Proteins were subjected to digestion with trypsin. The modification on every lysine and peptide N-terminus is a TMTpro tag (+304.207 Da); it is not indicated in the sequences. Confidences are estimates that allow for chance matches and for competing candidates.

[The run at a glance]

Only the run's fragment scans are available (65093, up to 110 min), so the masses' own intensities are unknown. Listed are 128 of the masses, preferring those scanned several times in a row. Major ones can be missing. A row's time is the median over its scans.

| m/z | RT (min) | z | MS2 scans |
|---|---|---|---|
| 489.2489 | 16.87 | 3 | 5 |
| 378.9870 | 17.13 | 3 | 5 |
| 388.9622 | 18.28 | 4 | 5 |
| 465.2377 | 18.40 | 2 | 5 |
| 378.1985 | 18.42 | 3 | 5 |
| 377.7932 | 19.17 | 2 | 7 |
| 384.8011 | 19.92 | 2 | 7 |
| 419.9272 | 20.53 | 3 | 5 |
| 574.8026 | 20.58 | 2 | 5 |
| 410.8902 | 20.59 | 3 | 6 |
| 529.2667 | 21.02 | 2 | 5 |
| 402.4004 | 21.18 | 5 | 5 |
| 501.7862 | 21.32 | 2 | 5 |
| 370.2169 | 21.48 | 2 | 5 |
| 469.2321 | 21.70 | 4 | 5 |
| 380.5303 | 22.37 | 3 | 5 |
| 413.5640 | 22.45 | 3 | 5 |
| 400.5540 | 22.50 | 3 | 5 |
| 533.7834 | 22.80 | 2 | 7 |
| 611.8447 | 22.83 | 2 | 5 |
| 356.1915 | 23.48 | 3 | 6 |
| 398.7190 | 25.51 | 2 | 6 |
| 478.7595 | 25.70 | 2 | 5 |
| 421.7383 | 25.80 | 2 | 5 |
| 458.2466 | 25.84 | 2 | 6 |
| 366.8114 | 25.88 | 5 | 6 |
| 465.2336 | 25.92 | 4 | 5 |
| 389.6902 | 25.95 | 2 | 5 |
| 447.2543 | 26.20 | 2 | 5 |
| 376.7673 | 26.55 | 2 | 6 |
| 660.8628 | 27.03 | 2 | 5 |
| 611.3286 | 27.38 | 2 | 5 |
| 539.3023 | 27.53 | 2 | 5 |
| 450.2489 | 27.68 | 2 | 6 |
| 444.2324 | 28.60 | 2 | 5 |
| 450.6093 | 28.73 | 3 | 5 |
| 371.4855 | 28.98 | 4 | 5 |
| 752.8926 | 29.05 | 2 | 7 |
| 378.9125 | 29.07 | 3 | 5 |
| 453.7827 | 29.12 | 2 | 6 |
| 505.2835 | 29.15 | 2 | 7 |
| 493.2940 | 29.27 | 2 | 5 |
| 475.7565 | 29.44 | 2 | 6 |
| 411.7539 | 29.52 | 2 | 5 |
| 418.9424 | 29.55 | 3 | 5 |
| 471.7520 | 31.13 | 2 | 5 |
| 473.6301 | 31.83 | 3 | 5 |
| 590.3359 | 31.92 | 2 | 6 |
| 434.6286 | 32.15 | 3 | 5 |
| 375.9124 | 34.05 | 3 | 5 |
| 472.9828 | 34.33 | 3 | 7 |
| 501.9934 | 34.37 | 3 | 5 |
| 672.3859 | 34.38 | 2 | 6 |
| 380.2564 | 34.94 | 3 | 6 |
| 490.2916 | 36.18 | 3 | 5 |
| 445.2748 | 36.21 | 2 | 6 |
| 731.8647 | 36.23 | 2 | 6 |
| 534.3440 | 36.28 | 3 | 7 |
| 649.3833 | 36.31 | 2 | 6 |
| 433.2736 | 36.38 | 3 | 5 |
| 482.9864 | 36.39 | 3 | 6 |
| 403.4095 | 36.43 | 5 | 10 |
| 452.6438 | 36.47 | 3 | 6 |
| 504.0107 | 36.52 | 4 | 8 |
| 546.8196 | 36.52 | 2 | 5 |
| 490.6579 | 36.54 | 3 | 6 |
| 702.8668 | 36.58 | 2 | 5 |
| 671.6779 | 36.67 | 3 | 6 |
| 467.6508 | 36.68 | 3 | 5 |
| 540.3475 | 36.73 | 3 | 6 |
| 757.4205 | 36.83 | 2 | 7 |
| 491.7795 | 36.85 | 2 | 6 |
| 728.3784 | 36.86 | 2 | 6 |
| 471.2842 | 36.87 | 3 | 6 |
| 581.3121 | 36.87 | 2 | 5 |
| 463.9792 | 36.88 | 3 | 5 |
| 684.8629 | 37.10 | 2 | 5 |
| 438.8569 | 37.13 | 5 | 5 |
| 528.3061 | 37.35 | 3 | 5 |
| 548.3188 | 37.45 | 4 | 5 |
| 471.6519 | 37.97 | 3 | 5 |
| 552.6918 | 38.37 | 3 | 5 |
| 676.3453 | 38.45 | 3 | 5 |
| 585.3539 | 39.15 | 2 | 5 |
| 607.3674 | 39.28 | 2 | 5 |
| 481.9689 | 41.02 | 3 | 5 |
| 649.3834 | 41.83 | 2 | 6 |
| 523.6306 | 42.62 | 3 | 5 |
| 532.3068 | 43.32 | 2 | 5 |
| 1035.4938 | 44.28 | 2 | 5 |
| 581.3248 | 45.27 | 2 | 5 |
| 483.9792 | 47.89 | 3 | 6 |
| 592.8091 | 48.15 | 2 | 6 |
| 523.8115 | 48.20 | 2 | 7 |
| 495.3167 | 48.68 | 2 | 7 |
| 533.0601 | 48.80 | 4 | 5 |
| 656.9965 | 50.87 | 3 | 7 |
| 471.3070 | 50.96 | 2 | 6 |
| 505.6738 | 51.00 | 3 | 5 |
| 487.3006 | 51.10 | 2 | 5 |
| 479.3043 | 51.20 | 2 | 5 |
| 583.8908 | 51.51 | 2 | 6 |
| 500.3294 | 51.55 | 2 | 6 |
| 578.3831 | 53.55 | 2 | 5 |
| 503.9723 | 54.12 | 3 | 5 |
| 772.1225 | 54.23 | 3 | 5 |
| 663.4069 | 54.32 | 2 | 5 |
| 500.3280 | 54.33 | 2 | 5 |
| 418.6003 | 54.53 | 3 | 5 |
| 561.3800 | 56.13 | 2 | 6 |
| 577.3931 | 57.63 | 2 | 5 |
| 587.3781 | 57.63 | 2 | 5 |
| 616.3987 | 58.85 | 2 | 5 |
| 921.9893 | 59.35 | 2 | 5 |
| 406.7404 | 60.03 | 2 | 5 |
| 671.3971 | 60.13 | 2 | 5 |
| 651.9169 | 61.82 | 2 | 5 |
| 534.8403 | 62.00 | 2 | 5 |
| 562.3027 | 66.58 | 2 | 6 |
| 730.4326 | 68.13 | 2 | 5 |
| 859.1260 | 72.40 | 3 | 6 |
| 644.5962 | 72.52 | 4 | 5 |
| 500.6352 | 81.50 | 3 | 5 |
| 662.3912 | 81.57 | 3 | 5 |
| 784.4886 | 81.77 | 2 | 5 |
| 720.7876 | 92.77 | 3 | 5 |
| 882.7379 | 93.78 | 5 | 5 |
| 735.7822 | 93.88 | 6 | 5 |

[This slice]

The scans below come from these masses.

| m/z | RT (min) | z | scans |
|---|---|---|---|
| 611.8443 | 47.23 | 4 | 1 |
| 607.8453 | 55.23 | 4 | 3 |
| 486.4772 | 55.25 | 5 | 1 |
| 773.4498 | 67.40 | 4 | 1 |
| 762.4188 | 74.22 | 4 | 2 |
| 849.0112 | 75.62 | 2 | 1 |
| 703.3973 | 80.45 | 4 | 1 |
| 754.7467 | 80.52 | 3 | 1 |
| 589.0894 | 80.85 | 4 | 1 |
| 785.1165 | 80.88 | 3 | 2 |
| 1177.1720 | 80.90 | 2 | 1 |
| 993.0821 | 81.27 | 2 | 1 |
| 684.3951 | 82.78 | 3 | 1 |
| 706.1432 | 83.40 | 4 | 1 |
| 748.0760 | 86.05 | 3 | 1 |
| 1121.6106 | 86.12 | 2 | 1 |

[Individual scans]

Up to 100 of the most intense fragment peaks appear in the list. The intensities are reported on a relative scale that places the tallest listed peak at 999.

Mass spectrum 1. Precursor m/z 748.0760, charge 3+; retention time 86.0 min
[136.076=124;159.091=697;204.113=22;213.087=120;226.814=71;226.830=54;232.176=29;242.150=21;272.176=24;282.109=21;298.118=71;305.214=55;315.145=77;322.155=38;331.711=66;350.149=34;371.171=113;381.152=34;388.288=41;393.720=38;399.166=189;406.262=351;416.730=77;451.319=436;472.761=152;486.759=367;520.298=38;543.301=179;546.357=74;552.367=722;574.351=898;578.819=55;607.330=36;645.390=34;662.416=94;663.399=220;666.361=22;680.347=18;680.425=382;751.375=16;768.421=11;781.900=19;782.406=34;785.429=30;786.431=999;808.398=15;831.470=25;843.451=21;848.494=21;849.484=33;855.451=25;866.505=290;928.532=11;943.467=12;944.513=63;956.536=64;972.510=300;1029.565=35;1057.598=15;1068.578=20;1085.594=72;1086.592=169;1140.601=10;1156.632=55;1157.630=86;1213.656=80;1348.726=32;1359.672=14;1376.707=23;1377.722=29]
Top hit: TPAPDWLAGYWQTK - confident
Assigned peaks: imm. Y 136.076, imm. W 159.091, PD internal 213.087, LAG internal 242.150, whole tag 305.214, WQ internal 315.145, YW-CO internal 322.155, y3-H2O++ 331.711, YW internal 350.149, PDW internal 399.166, b1 406.262, y1 451.319, a3 546.357, y2 552.367, b3 574.351, y3-H2O 662.416, y3-NH3 663.399, y3 680.425, b5-H2O 768.421, b5 786.431, y4-H2O 848.494, y4-NH3 849.484, y4 866.505, a6 944.513, b6 972.510, y5 1029.565, a7 1057.598, y6-H2O 1068.578, b7 1085.594, y6 1086.592, y7-NH3 1140.601, b8 1156.632, y7 1157.630, b9 1213.656, a10 1348.726, b10 1376.707, b10 M+1 1377.722

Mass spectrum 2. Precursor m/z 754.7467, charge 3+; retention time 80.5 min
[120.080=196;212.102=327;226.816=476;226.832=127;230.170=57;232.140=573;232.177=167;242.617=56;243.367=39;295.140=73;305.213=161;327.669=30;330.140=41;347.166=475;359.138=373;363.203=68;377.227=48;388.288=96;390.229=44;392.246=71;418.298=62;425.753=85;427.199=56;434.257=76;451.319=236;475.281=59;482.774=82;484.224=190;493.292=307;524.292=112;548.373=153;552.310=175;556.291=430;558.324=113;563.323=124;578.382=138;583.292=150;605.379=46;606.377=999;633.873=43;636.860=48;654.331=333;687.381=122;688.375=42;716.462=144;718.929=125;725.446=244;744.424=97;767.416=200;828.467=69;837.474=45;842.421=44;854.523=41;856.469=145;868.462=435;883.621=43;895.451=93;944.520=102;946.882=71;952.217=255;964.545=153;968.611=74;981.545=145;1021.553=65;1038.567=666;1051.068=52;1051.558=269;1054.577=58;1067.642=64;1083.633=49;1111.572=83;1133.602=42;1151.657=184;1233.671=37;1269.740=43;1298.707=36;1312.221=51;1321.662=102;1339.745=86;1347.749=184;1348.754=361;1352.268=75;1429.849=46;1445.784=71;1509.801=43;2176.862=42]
Top hit: STIFPNM[+15.9949]IGLTIAVHN[+0.9840]GR - confident
Assigned peaks: imm. F 120.080, PN internal 212.102, y2 232.140, y4++ 242.617, whole tag 305.213, y6++ 327.669, y3-NH3 330.140, y3 347.166, PNM[+15.9949] internal 359.138, b1 392.246, b2-H2O 475.281, y4 484.224, b2 493.292, a3 578.382, y5 583.292, b3 606.377, y6 654.331, y7 767.416, y8 868.462, b6 964.545, y9 981.545, y10 1038.567, b7 1111.572, y11 1151.657, y14-CH4SO 1445.784

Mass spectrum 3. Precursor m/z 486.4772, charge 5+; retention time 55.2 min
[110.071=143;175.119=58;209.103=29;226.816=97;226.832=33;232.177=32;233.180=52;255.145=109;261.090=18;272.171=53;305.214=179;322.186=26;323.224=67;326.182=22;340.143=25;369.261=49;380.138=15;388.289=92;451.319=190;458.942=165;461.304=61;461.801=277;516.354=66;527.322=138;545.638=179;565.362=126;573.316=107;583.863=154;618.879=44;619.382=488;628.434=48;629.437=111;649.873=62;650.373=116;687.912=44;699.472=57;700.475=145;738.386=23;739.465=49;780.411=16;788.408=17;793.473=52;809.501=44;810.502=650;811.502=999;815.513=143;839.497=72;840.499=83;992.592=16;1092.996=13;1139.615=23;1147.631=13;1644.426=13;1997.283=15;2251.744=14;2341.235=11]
Top hit: KANMLAHMETQNK - confident
Assigned peaks: imm. H 110.071, whole tag 305.214, LAH internal 322.186, AHM internal 340.143, b1++ 369.261, y1 451.319, b7+++ 458.942, b3++ 461.801, b4++ 527.322, b9+++ 545.638, y2 565.362, b5++ 583.863, b6++ 619.382, b7++ 687.912

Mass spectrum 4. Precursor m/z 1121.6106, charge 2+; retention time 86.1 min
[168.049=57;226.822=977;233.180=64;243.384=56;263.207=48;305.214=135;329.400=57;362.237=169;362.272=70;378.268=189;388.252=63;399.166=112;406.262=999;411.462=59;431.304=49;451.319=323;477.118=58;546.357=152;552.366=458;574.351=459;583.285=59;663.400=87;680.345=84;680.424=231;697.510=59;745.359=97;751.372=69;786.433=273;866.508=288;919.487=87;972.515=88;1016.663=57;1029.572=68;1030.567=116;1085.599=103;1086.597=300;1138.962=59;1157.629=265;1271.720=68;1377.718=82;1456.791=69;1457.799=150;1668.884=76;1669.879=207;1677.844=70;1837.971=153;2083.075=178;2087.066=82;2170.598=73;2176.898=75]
The same neutral mass as scan 1, in a different charge state and at about the same time. The peaks in common include scan 1's b7, y1, y2, y3, y4, y5, y6 and y7.
Top hit: TPAPDWLAGYWQTK - confident
Assigned peaks: whole tag 305.214, a1 378.268, PDW internal 399.166, b1 406.262, y1 451.319, a3 546.357, y2 552.366, b3 574.351, PDWLA internal 583.285, y3-NH3 663.400, PAPDWL internal 680.345, y3 680.424, b5 786.433, y4 866.508, b6 972.515, y5 1029.572, b7 1085.599, y6 1086.597, y7 1157.629, y9 1456.791, y11 1668.884

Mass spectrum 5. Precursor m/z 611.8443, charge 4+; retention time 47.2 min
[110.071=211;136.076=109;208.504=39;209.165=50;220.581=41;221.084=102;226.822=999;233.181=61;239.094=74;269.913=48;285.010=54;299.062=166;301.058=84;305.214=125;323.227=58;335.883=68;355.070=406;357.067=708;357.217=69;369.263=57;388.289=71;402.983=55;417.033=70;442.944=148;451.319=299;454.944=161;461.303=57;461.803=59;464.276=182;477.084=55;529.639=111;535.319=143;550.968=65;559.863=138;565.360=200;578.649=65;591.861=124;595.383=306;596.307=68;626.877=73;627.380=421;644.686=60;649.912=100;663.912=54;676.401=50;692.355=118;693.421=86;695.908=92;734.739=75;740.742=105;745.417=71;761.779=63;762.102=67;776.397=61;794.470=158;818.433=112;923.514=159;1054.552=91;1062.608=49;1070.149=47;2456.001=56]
Compared with scan 3, the neutral mass is about 16.00 Da heavier. Recurring here: scan 3's b1++, b3++, y1 and y2. Moved by the same mass, divided by the ion's charge: that scan's b4++ to 535.319, b5++ to 591.861, b6++ to 627.380, b7++ to 695.908, b7+++ to 464.276.
Top hit: KANM[+15.9949]LAHMETQNK - confident
Assigned peaks: imm. H 110.071, whole tag 305.214, b1++ 369.263, y1 451.319, b3++ 461.803, b7+++ 464.276, b4++ 535.319, b9+++ 550.968, y2 565.360, b5++ 591.861, y7++ 596.307, b6++ 627.380, y3-NH3 676.401, y3 693.421, b7++ 695.908, y4 794.470, y5 923.514, y6 1054.552

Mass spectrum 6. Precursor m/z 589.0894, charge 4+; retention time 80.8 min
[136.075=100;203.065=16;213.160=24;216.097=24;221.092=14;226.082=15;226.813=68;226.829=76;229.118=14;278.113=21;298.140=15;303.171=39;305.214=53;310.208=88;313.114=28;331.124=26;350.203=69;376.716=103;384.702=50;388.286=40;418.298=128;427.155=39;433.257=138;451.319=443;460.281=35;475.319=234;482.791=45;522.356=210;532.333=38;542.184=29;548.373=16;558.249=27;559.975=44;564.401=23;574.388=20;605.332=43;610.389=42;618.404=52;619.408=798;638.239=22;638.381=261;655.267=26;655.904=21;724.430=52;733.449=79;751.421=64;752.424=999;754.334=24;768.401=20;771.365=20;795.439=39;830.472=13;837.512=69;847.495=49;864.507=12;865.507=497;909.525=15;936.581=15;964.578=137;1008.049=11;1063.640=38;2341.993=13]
Top hit: LGYNLVVLDSQNNPAK - confident
Assigned peaks: imm. Y 136.075, DS internal 203.065, LV internal 213.160, SQ internal 216.097, GY internal 221.092, LD internal 229.118, YN internal 278.113, whole tag 305.214, y3++ 310.208, DSQ-H2O internal 313.114, DSQ internal 331.124, b1 418.298, y1 451.319, b2 475.319, y2 522.356, a3 610.389, y3 619.408, b3 638.381, a4 724.430, y4 733.449, b4 752.424, y5-NH3 830.472, a5 837.512, y5 847.495, b5 865.507, a6 936.581, b6 964.578, b7 1063.640

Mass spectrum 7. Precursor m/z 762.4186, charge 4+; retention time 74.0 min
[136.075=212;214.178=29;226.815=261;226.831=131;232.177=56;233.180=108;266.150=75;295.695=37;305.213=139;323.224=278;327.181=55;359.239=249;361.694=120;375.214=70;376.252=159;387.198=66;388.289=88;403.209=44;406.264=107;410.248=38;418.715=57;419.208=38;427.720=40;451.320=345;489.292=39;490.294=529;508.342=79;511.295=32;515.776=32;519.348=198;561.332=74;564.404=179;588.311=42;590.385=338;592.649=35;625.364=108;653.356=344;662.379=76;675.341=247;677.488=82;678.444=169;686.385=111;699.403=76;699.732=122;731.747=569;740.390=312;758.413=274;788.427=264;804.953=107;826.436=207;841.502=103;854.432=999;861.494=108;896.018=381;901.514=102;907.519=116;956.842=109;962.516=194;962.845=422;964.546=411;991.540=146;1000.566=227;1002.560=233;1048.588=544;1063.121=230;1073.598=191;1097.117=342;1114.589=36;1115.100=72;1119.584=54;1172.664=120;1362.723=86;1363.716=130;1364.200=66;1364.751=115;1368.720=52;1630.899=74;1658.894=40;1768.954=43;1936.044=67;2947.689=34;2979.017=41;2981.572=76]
Top hit: TLAQTGN[+0.9840]GWMTFKDHANLK - probable
Assigned peaks: whole tag 305.213, b1 406.264, y1 451.320, b2 519.348, y9+++ 561.332, y2 564.404, b3 590.385, y3 678.444, y9++ 841.502, b7 991.540, y14++ 1114.589, y14++ M+1 1115.100

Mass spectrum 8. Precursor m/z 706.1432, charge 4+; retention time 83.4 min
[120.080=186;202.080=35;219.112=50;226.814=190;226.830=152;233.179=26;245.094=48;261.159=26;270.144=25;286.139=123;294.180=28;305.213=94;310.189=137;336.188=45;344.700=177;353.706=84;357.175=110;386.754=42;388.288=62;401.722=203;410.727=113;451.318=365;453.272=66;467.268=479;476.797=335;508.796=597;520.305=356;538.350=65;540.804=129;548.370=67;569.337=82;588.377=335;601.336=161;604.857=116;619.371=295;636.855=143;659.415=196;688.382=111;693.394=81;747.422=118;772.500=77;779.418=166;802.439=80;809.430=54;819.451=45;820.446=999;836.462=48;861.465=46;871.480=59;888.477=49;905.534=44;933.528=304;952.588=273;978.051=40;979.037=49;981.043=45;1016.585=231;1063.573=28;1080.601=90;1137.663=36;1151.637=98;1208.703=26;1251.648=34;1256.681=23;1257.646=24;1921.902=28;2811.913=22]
Top hit: TNVSNIFAIGDIAGQPM[+15.9949]LAHK - confident
Assigned peaks: imm. F 120.080, SN internal 202.080, FA internal 219.112, PM[+15.9949] internal 245.094, IF internal 261.159, IGD internal 286.139, whole tag 305.213, AIGD internal 357.175, y4++ 386.754, y1 451.318, y6-CH4SO++ 476.797, y6++ 508.796, b2 520.305, y8-CH4SO++ 569.337, y2 588.377, y8++ 601.336, y9-CH4SO++ 604.857, b3 619.371, y9++ 636.855, y3 659.415, y10++ 693.394, y12-CH4SO++ 747.422, y4 772.500, y12++ 779.418, b5-H2O 802.439, b5 820.446, y14++ 871.480, a6 905.534, b6 933.528, y6-CH4SO 952.588, y6 1016.585, b7-NH3 1063.573, b7 1080.601, y8-CH4SO 1137.663, b8 1151.637, y9-CH4SO 1208.703

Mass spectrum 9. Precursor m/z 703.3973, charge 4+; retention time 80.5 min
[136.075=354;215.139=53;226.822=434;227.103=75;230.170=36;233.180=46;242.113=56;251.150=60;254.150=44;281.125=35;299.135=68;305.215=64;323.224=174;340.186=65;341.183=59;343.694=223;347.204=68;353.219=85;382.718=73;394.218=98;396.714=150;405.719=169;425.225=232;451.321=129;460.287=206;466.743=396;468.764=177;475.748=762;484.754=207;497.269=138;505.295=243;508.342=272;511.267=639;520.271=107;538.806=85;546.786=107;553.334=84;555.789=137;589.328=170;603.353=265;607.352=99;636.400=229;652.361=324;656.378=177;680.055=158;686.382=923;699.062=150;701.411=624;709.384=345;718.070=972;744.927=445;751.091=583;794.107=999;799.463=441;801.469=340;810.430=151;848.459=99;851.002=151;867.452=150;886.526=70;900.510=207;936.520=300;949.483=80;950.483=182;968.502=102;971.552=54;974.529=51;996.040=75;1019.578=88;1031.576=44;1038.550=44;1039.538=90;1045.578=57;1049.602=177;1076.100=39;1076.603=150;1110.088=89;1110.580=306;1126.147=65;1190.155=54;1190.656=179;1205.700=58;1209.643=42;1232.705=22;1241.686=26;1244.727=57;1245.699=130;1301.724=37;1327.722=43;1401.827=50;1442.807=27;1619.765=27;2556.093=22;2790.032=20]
Top hit: EAFGTGTAAVISPVGVLHYQGK - confident
Assigned peaks: imm. Y 136.075, PVG internal 254.150, whole tag 305.215, SPVG internal 341.183, PVGV internal 353.219, y1 451.321, y5++ 468.764, b2 505.295, y2 508.342, y8++ 603.353, y3 636.400, b3 652.361, y10++ 701.411, b4 709.384, y11++ 744.927, y4 799.463, y12++ 801.469, b5 810.430, y13++ 851.002, b6 867.452, y14++ 886.526, y5 936.520, b7-H2O 950.483, b7 968.502, b8 1039.538, y6 1049.602, b9 1110.580, y8 1205.700, b10 1209.643, y10 1401.827

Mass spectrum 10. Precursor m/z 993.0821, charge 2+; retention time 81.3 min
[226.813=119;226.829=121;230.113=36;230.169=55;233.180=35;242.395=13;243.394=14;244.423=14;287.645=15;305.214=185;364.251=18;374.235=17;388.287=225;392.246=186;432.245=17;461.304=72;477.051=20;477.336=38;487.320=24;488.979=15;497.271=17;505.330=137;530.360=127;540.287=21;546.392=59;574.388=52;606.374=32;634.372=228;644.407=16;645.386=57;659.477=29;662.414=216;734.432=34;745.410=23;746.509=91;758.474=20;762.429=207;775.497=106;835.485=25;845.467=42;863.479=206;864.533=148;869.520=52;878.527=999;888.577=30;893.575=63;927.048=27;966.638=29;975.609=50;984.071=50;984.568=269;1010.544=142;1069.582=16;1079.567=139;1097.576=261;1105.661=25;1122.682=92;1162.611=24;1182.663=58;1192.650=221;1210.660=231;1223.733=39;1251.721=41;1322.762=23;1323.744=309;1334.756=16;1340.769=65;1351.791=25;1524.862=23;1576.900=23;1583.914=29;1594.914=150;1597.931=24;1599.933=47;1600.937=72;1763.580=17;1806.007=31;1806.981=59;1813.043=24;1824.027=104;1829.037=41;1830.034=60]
Top hit: SIEQTFSIIKPN - confident
Assigned peaks: y2 230.113, whole tag 305.214, a1 364.251, b1 392.246, a2 477.336, b2-H2O 487.320, b2 505.330, KP internal 530.360, IK internal 546.392, a3 606.374, b3 634.372, y3-H2O 644.407, y3-NH3 645.386, IIK internal 659.477, y3 662.414, a4 734.432, b4-NH3 745.410, SIIK internal 746.509, y4-NH3 758.474, b4 762.429, y4 775.497, a5 835.485, b5-H2O 845.467, b5 863.479, b10-H2O++ 869.520, b10++ 878.527, y5 888.577, b11++ 927.048, y6 975.609, precursor-H2O++ 984.071, precursor-NH3++ 984.568, b6 1010.544, a7 1069.582, b7-H2O 1079.567, b7 1097.576, y7-NH3 1105.661, y7 1122.682, a8 1182.663, b8-H2O 1192.650, b8 1210.660, y8 1223.733, b9 1323.744, y9-NH3 1334.756, y9 1351.791, y11-NH3 1576.900

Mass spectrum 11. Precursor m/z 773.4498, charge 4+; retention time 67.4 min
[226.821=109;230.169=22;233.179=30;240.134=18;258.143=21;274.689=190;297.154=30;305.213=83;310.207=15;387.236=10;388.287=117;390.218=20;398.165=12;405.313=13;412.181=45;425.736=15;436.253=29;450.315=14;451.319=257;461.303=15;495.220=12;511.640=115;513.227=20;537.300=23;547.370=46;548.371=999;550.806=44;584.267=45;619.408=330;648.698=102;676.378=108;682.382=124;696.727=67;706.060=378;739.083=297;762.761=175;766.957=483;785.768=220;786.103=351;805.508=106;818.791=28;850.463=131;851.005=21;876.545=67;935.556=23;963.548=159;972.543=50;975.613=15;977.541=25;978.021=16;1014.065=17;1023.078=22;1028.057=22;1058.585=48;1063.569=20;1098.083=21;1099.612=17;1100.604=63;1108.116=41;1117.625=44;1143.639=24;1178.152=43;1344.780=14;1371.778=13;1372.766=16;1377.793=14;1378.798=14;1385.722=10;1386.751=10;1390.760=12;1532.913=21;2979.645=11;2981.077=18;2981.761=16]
Top hit: MTLEALHKPAQDTAVASVAPK - confident
Assigned peaks: VAS-H2O internal 240.134, VAS internal 258.143, y2++ 274.689, PAQ internal 297.154, whole tag 305.213, y3++ 310.207, PAQD internal 412.181, b1 436.253, y1 451.319, b8+++ 511.640, PAQDT internal 513.227, b2 537.300, y2 548.371, b7++ 550.806, PAQDTA internal 584.267, y3 619.408, b12+++ 648.698, b13+++ 682.382, b14+++ 706.060, b15+++ 739.083, b16+++ 762.761, b8++ 766.957, y5 805.508, b5 850.463, b10++ 851.005, y6 876.545, a6 935.556, b6 963.548, b12++ 972.543, y7 975.613, b13-H2O++ 1014.065, b14++ 1058.585, b15-NH3++ 1099.612, b7 1100.604, b15++ 1108.116, b16++ 1143.639, b17-H2O++ 1178.152, y11-H2O 1372.766, b8 1532.913

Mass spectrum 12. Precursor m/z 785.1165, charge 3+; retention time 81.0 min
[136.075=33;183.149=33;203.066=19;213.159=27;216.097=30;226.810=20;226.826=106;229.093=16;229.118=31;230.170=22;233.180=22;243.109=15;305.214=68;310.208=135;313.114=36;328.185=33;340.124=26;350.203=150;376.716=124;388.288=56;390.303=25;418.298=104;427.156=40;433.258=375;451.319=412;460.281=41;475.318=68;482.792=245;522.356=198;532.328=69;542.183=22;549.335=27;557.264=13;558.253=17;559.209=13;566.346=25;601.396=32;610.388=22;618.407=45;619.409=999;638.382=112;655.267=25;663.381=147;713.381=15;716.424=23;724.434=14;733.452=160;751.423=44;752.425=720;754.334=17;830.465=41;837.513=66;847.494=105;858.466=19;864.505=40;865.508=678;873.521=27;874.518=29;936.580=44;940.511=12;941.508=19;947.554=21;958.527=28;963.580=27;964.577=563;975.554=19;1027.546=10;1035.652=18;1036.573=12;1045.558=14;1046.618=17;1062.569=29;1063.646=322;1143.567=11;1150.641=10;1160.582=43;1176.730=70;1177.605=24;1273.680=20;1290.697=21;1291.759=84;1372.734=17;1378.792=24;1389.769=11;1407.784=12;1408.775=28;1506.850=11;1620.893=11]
Same neutral mass as scan 6, at another charge and at about the same time. Recurring here: scan 6's b6, b7, y1, y2, y3, y3++, y4 and y5.
Top hit: LGYNLVVLDSQNNPAK - confident
Assigned peaks: imm. Y 136.075, DS internal 203.066, LV internal 213.159, SQ internal 216.097, NN internal 229.093, LD internal 229.118, QN internal 243.109, whole tag 305.214, y3++ 310.208, VLD internal 328.185, a1 390.303, b1 418.298, y1 451.319, b2 475.318, y2 522.356, y3-H2O 601.396, a3 610.388, y3 619.409, b3 638.382, y4-NH3 716.424, a4 724.434, y4 733.452, b4 752.425, y5-NH3 830.465, a5 837.513, y5 847.494, b5 865.508, a6 936.580, b6-NH3 947.554, y6-NH3 958.527, b6 964.577, y6 975.554, a7 1035.652, y7-NH3 1045.558, b7-NH3 1046.618, b7 1063.646, y8-NH3 1160.582, b8 1176.730, y8 1177.605, y9 1290.697, b9 1291.759, y10-NH3 1372.734, b10 1378.792, y10 1389.769, b11 1506.850, b12 1620.893

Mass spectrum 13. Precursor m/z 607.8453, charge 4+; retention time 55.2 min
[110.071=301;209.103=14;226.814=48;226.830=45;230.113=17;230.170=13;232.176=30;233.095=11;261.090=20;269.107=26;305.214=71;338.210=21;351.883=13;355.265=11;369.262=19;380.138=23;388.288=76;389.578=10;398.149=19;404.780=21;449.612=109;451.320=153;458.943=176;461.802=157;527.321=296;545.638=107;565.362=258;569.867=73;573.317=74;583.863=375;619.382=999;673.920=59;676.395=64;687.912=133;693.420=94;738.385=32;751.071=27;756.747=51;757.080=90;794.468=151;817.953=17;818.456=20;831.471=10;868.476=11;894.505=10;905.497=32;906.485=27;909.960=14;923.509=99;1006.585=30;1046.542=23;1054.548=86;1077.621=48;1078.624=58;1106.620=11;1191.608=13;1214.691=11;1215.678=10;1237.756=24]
Same neutral mass as scan 3, in a different charge state and at about the same time. The peaks in common include that scan's b4++, b5++, b6++, b7++, b7+++, b9+++, y1 and y2.
Top hit: KANMLAHMETQNK - confident
Assigned peaks: imm. H 110.071, AH internal 209.103, TQ internal 230.113, ME-CO internal 233.095, ME internal 261.090, HM internal 269.107, whole tag 305.214, b1++ 369.262, HME-H2O internal 380.138, HME internal 398.149, b2++ 404.780, y1 451.320, b7+++ 458.943, b3++ 461.802, b4++ 527.321, b9+++ 545.638, y2 565.362, b5++ 583.863, b6++ 619.382, y3-NH3 676.395, b7++ 687.912, y3 693.420, y4 794.468, b9++ 817.953, b9++ M+1 818.456, b10++ 868.476, y5-H2O 905.497, y5-NH3 906.485, y5 923.509, y6 1054.548, y7 1191.608, precursor++ 1214.691, b6 1237.756

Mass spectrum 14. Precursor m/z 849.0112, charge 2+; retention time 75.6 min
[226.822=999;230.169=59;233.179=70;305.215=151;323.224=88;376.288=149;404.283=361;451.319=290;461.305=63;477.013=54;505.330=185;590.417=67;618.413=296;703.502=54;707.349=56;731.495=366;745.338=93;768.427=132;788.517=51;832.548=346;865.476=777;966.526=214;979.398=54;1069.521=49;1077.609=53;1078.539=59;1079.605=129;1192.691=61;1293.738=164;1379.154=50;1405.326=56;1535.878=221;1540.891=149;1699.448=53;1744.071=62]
Top hit: VTLLTPGMEK - confident
Assigned peaks: whole tag 305.215, a1 376.288, b1 404.283, y1 451.319, b2 505.330, a3 590.417, b3 618.413, a4 703.502, b4 731.495, y4 768.427, b5 832.548, y5 865.476, y6 966.526, y7 1079.605, y8 1192.691, y9 1293.738

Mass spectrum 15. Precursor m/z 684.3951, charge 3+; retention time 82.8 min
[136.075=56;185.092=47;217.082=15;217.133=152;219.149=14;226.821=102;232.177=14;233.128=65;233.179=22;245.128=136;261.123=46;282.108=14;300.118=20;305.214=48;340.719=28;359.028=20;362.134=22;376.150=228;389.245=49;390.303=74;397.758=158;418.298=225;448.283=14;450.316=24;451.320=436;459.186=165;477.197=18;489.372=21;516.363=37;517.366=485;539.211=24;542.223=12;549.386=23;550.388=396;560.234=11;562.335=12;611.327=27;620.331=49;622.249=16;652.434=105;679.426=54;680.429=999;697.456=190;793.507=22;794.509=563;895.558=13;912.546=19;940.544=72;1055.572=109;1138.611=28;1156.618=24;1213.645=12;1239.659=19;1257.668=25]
Top hit: IVYPYDTTPFVK - confident
Assigned peaks: imm. Y 136.075, DT internal 217.082, PF-CO internal 217.133, YP-CO internal 233.128, PF internal 245.128, YP internal 261.123, whole tag 305.214, y3-NH3++ 340.719, PYD internal 376.150, y4-NH3++ 389.245, a1 390.303, y4++ 397.758, b1 418.298, y5++ 448.283, y1 451.320, PYDT internal 477.197, a2 489.372, b2 517.366, YPYD internal 539.211, y2 550.388, a3 652.434, b3 680.429, y3 697.456, y4 794.509, y5 895.558, a5 912.546, b5 940.544, b6 1055.572, b7-H2O 1138.611, b7 1156.618, b8-H2O 1239.659, b8 1257.668

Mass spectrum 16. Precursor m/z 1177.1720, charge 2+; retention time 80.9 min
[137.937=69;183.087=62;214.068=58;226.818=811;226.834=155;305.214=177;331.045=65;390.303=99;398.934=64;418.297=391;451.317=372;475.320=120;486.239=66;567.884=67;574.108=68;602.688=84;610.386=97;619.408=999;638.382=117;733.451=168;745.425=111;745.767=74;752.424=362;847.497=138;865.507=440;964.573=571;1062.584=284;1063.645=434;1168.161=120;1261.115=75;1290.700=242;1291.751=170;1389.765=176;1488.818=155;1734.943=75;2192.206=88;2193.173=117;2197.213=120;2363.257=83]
Same neutral mass as scan 6, in a different charge state and at about the same time. Recurring here: scan 6's b4, b5, b6, b7, y1, y3, y4 and y5.
Top hit: LGYNLVVLDSQNNPAK - confident
Assigned peaks: whole tag 305.214, a1 390.303, b1 418.297, y1 451.317, b2 475.320, a3 610.386, y3 619.408, b3 638.382, y4 733.451, b4 752.424, y5 847.497, b5 865.507, b6 964.573, y7 1062.584, b7 1063.645, precursor-H2O++ 1168.161, y9 1290.700, b9 1291.751, y10 1389.765, y11 1488.818, b13 1734.943

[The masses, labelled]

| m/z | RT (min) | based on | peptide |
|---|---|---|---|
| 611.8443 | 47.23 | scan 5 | KANM[+15.9949]LAHMETQNK |
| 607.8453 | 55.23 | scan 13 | KANMLAHMETQNK |
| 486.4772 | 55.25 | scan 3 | KANMLAHMETQNK |
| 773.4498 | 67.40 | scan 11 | MTLEALHKPAQDTAVASVAPK |
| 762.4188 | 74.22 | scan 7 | TLAQTGN[+0.9840]GWMTFKDHANLK |
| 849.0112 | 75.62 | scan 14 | VTLLTPGMEK |
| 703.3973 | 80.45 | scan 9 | EAFGTGTAAVISPVGVLHYQGK |
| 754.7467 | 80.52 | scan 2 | STIFPNM[+15.9949]IGLTIAVHN[+0.9840]GR |
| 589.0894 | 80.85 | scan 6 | LGYNLVVLDSQNNPAK |
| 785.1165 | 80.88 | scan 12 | LGYNLVVLDSQNNPAK |
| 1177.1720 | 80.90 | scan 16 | LGYNLVVLDSQNNPAK |
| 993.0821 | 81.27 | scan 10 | SIEQTFSIIKPN |
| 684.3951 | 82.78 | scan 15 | IVYPYDTTPFVK |
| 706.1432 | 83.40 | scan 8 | TNVSNIFAIGDIAGQPM[+15.9949]LAHK |
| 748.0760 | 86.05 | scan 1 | TPAPDWLAGYWQTK |
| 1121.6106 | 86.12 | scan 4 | TPAPDWLAGYWQTK |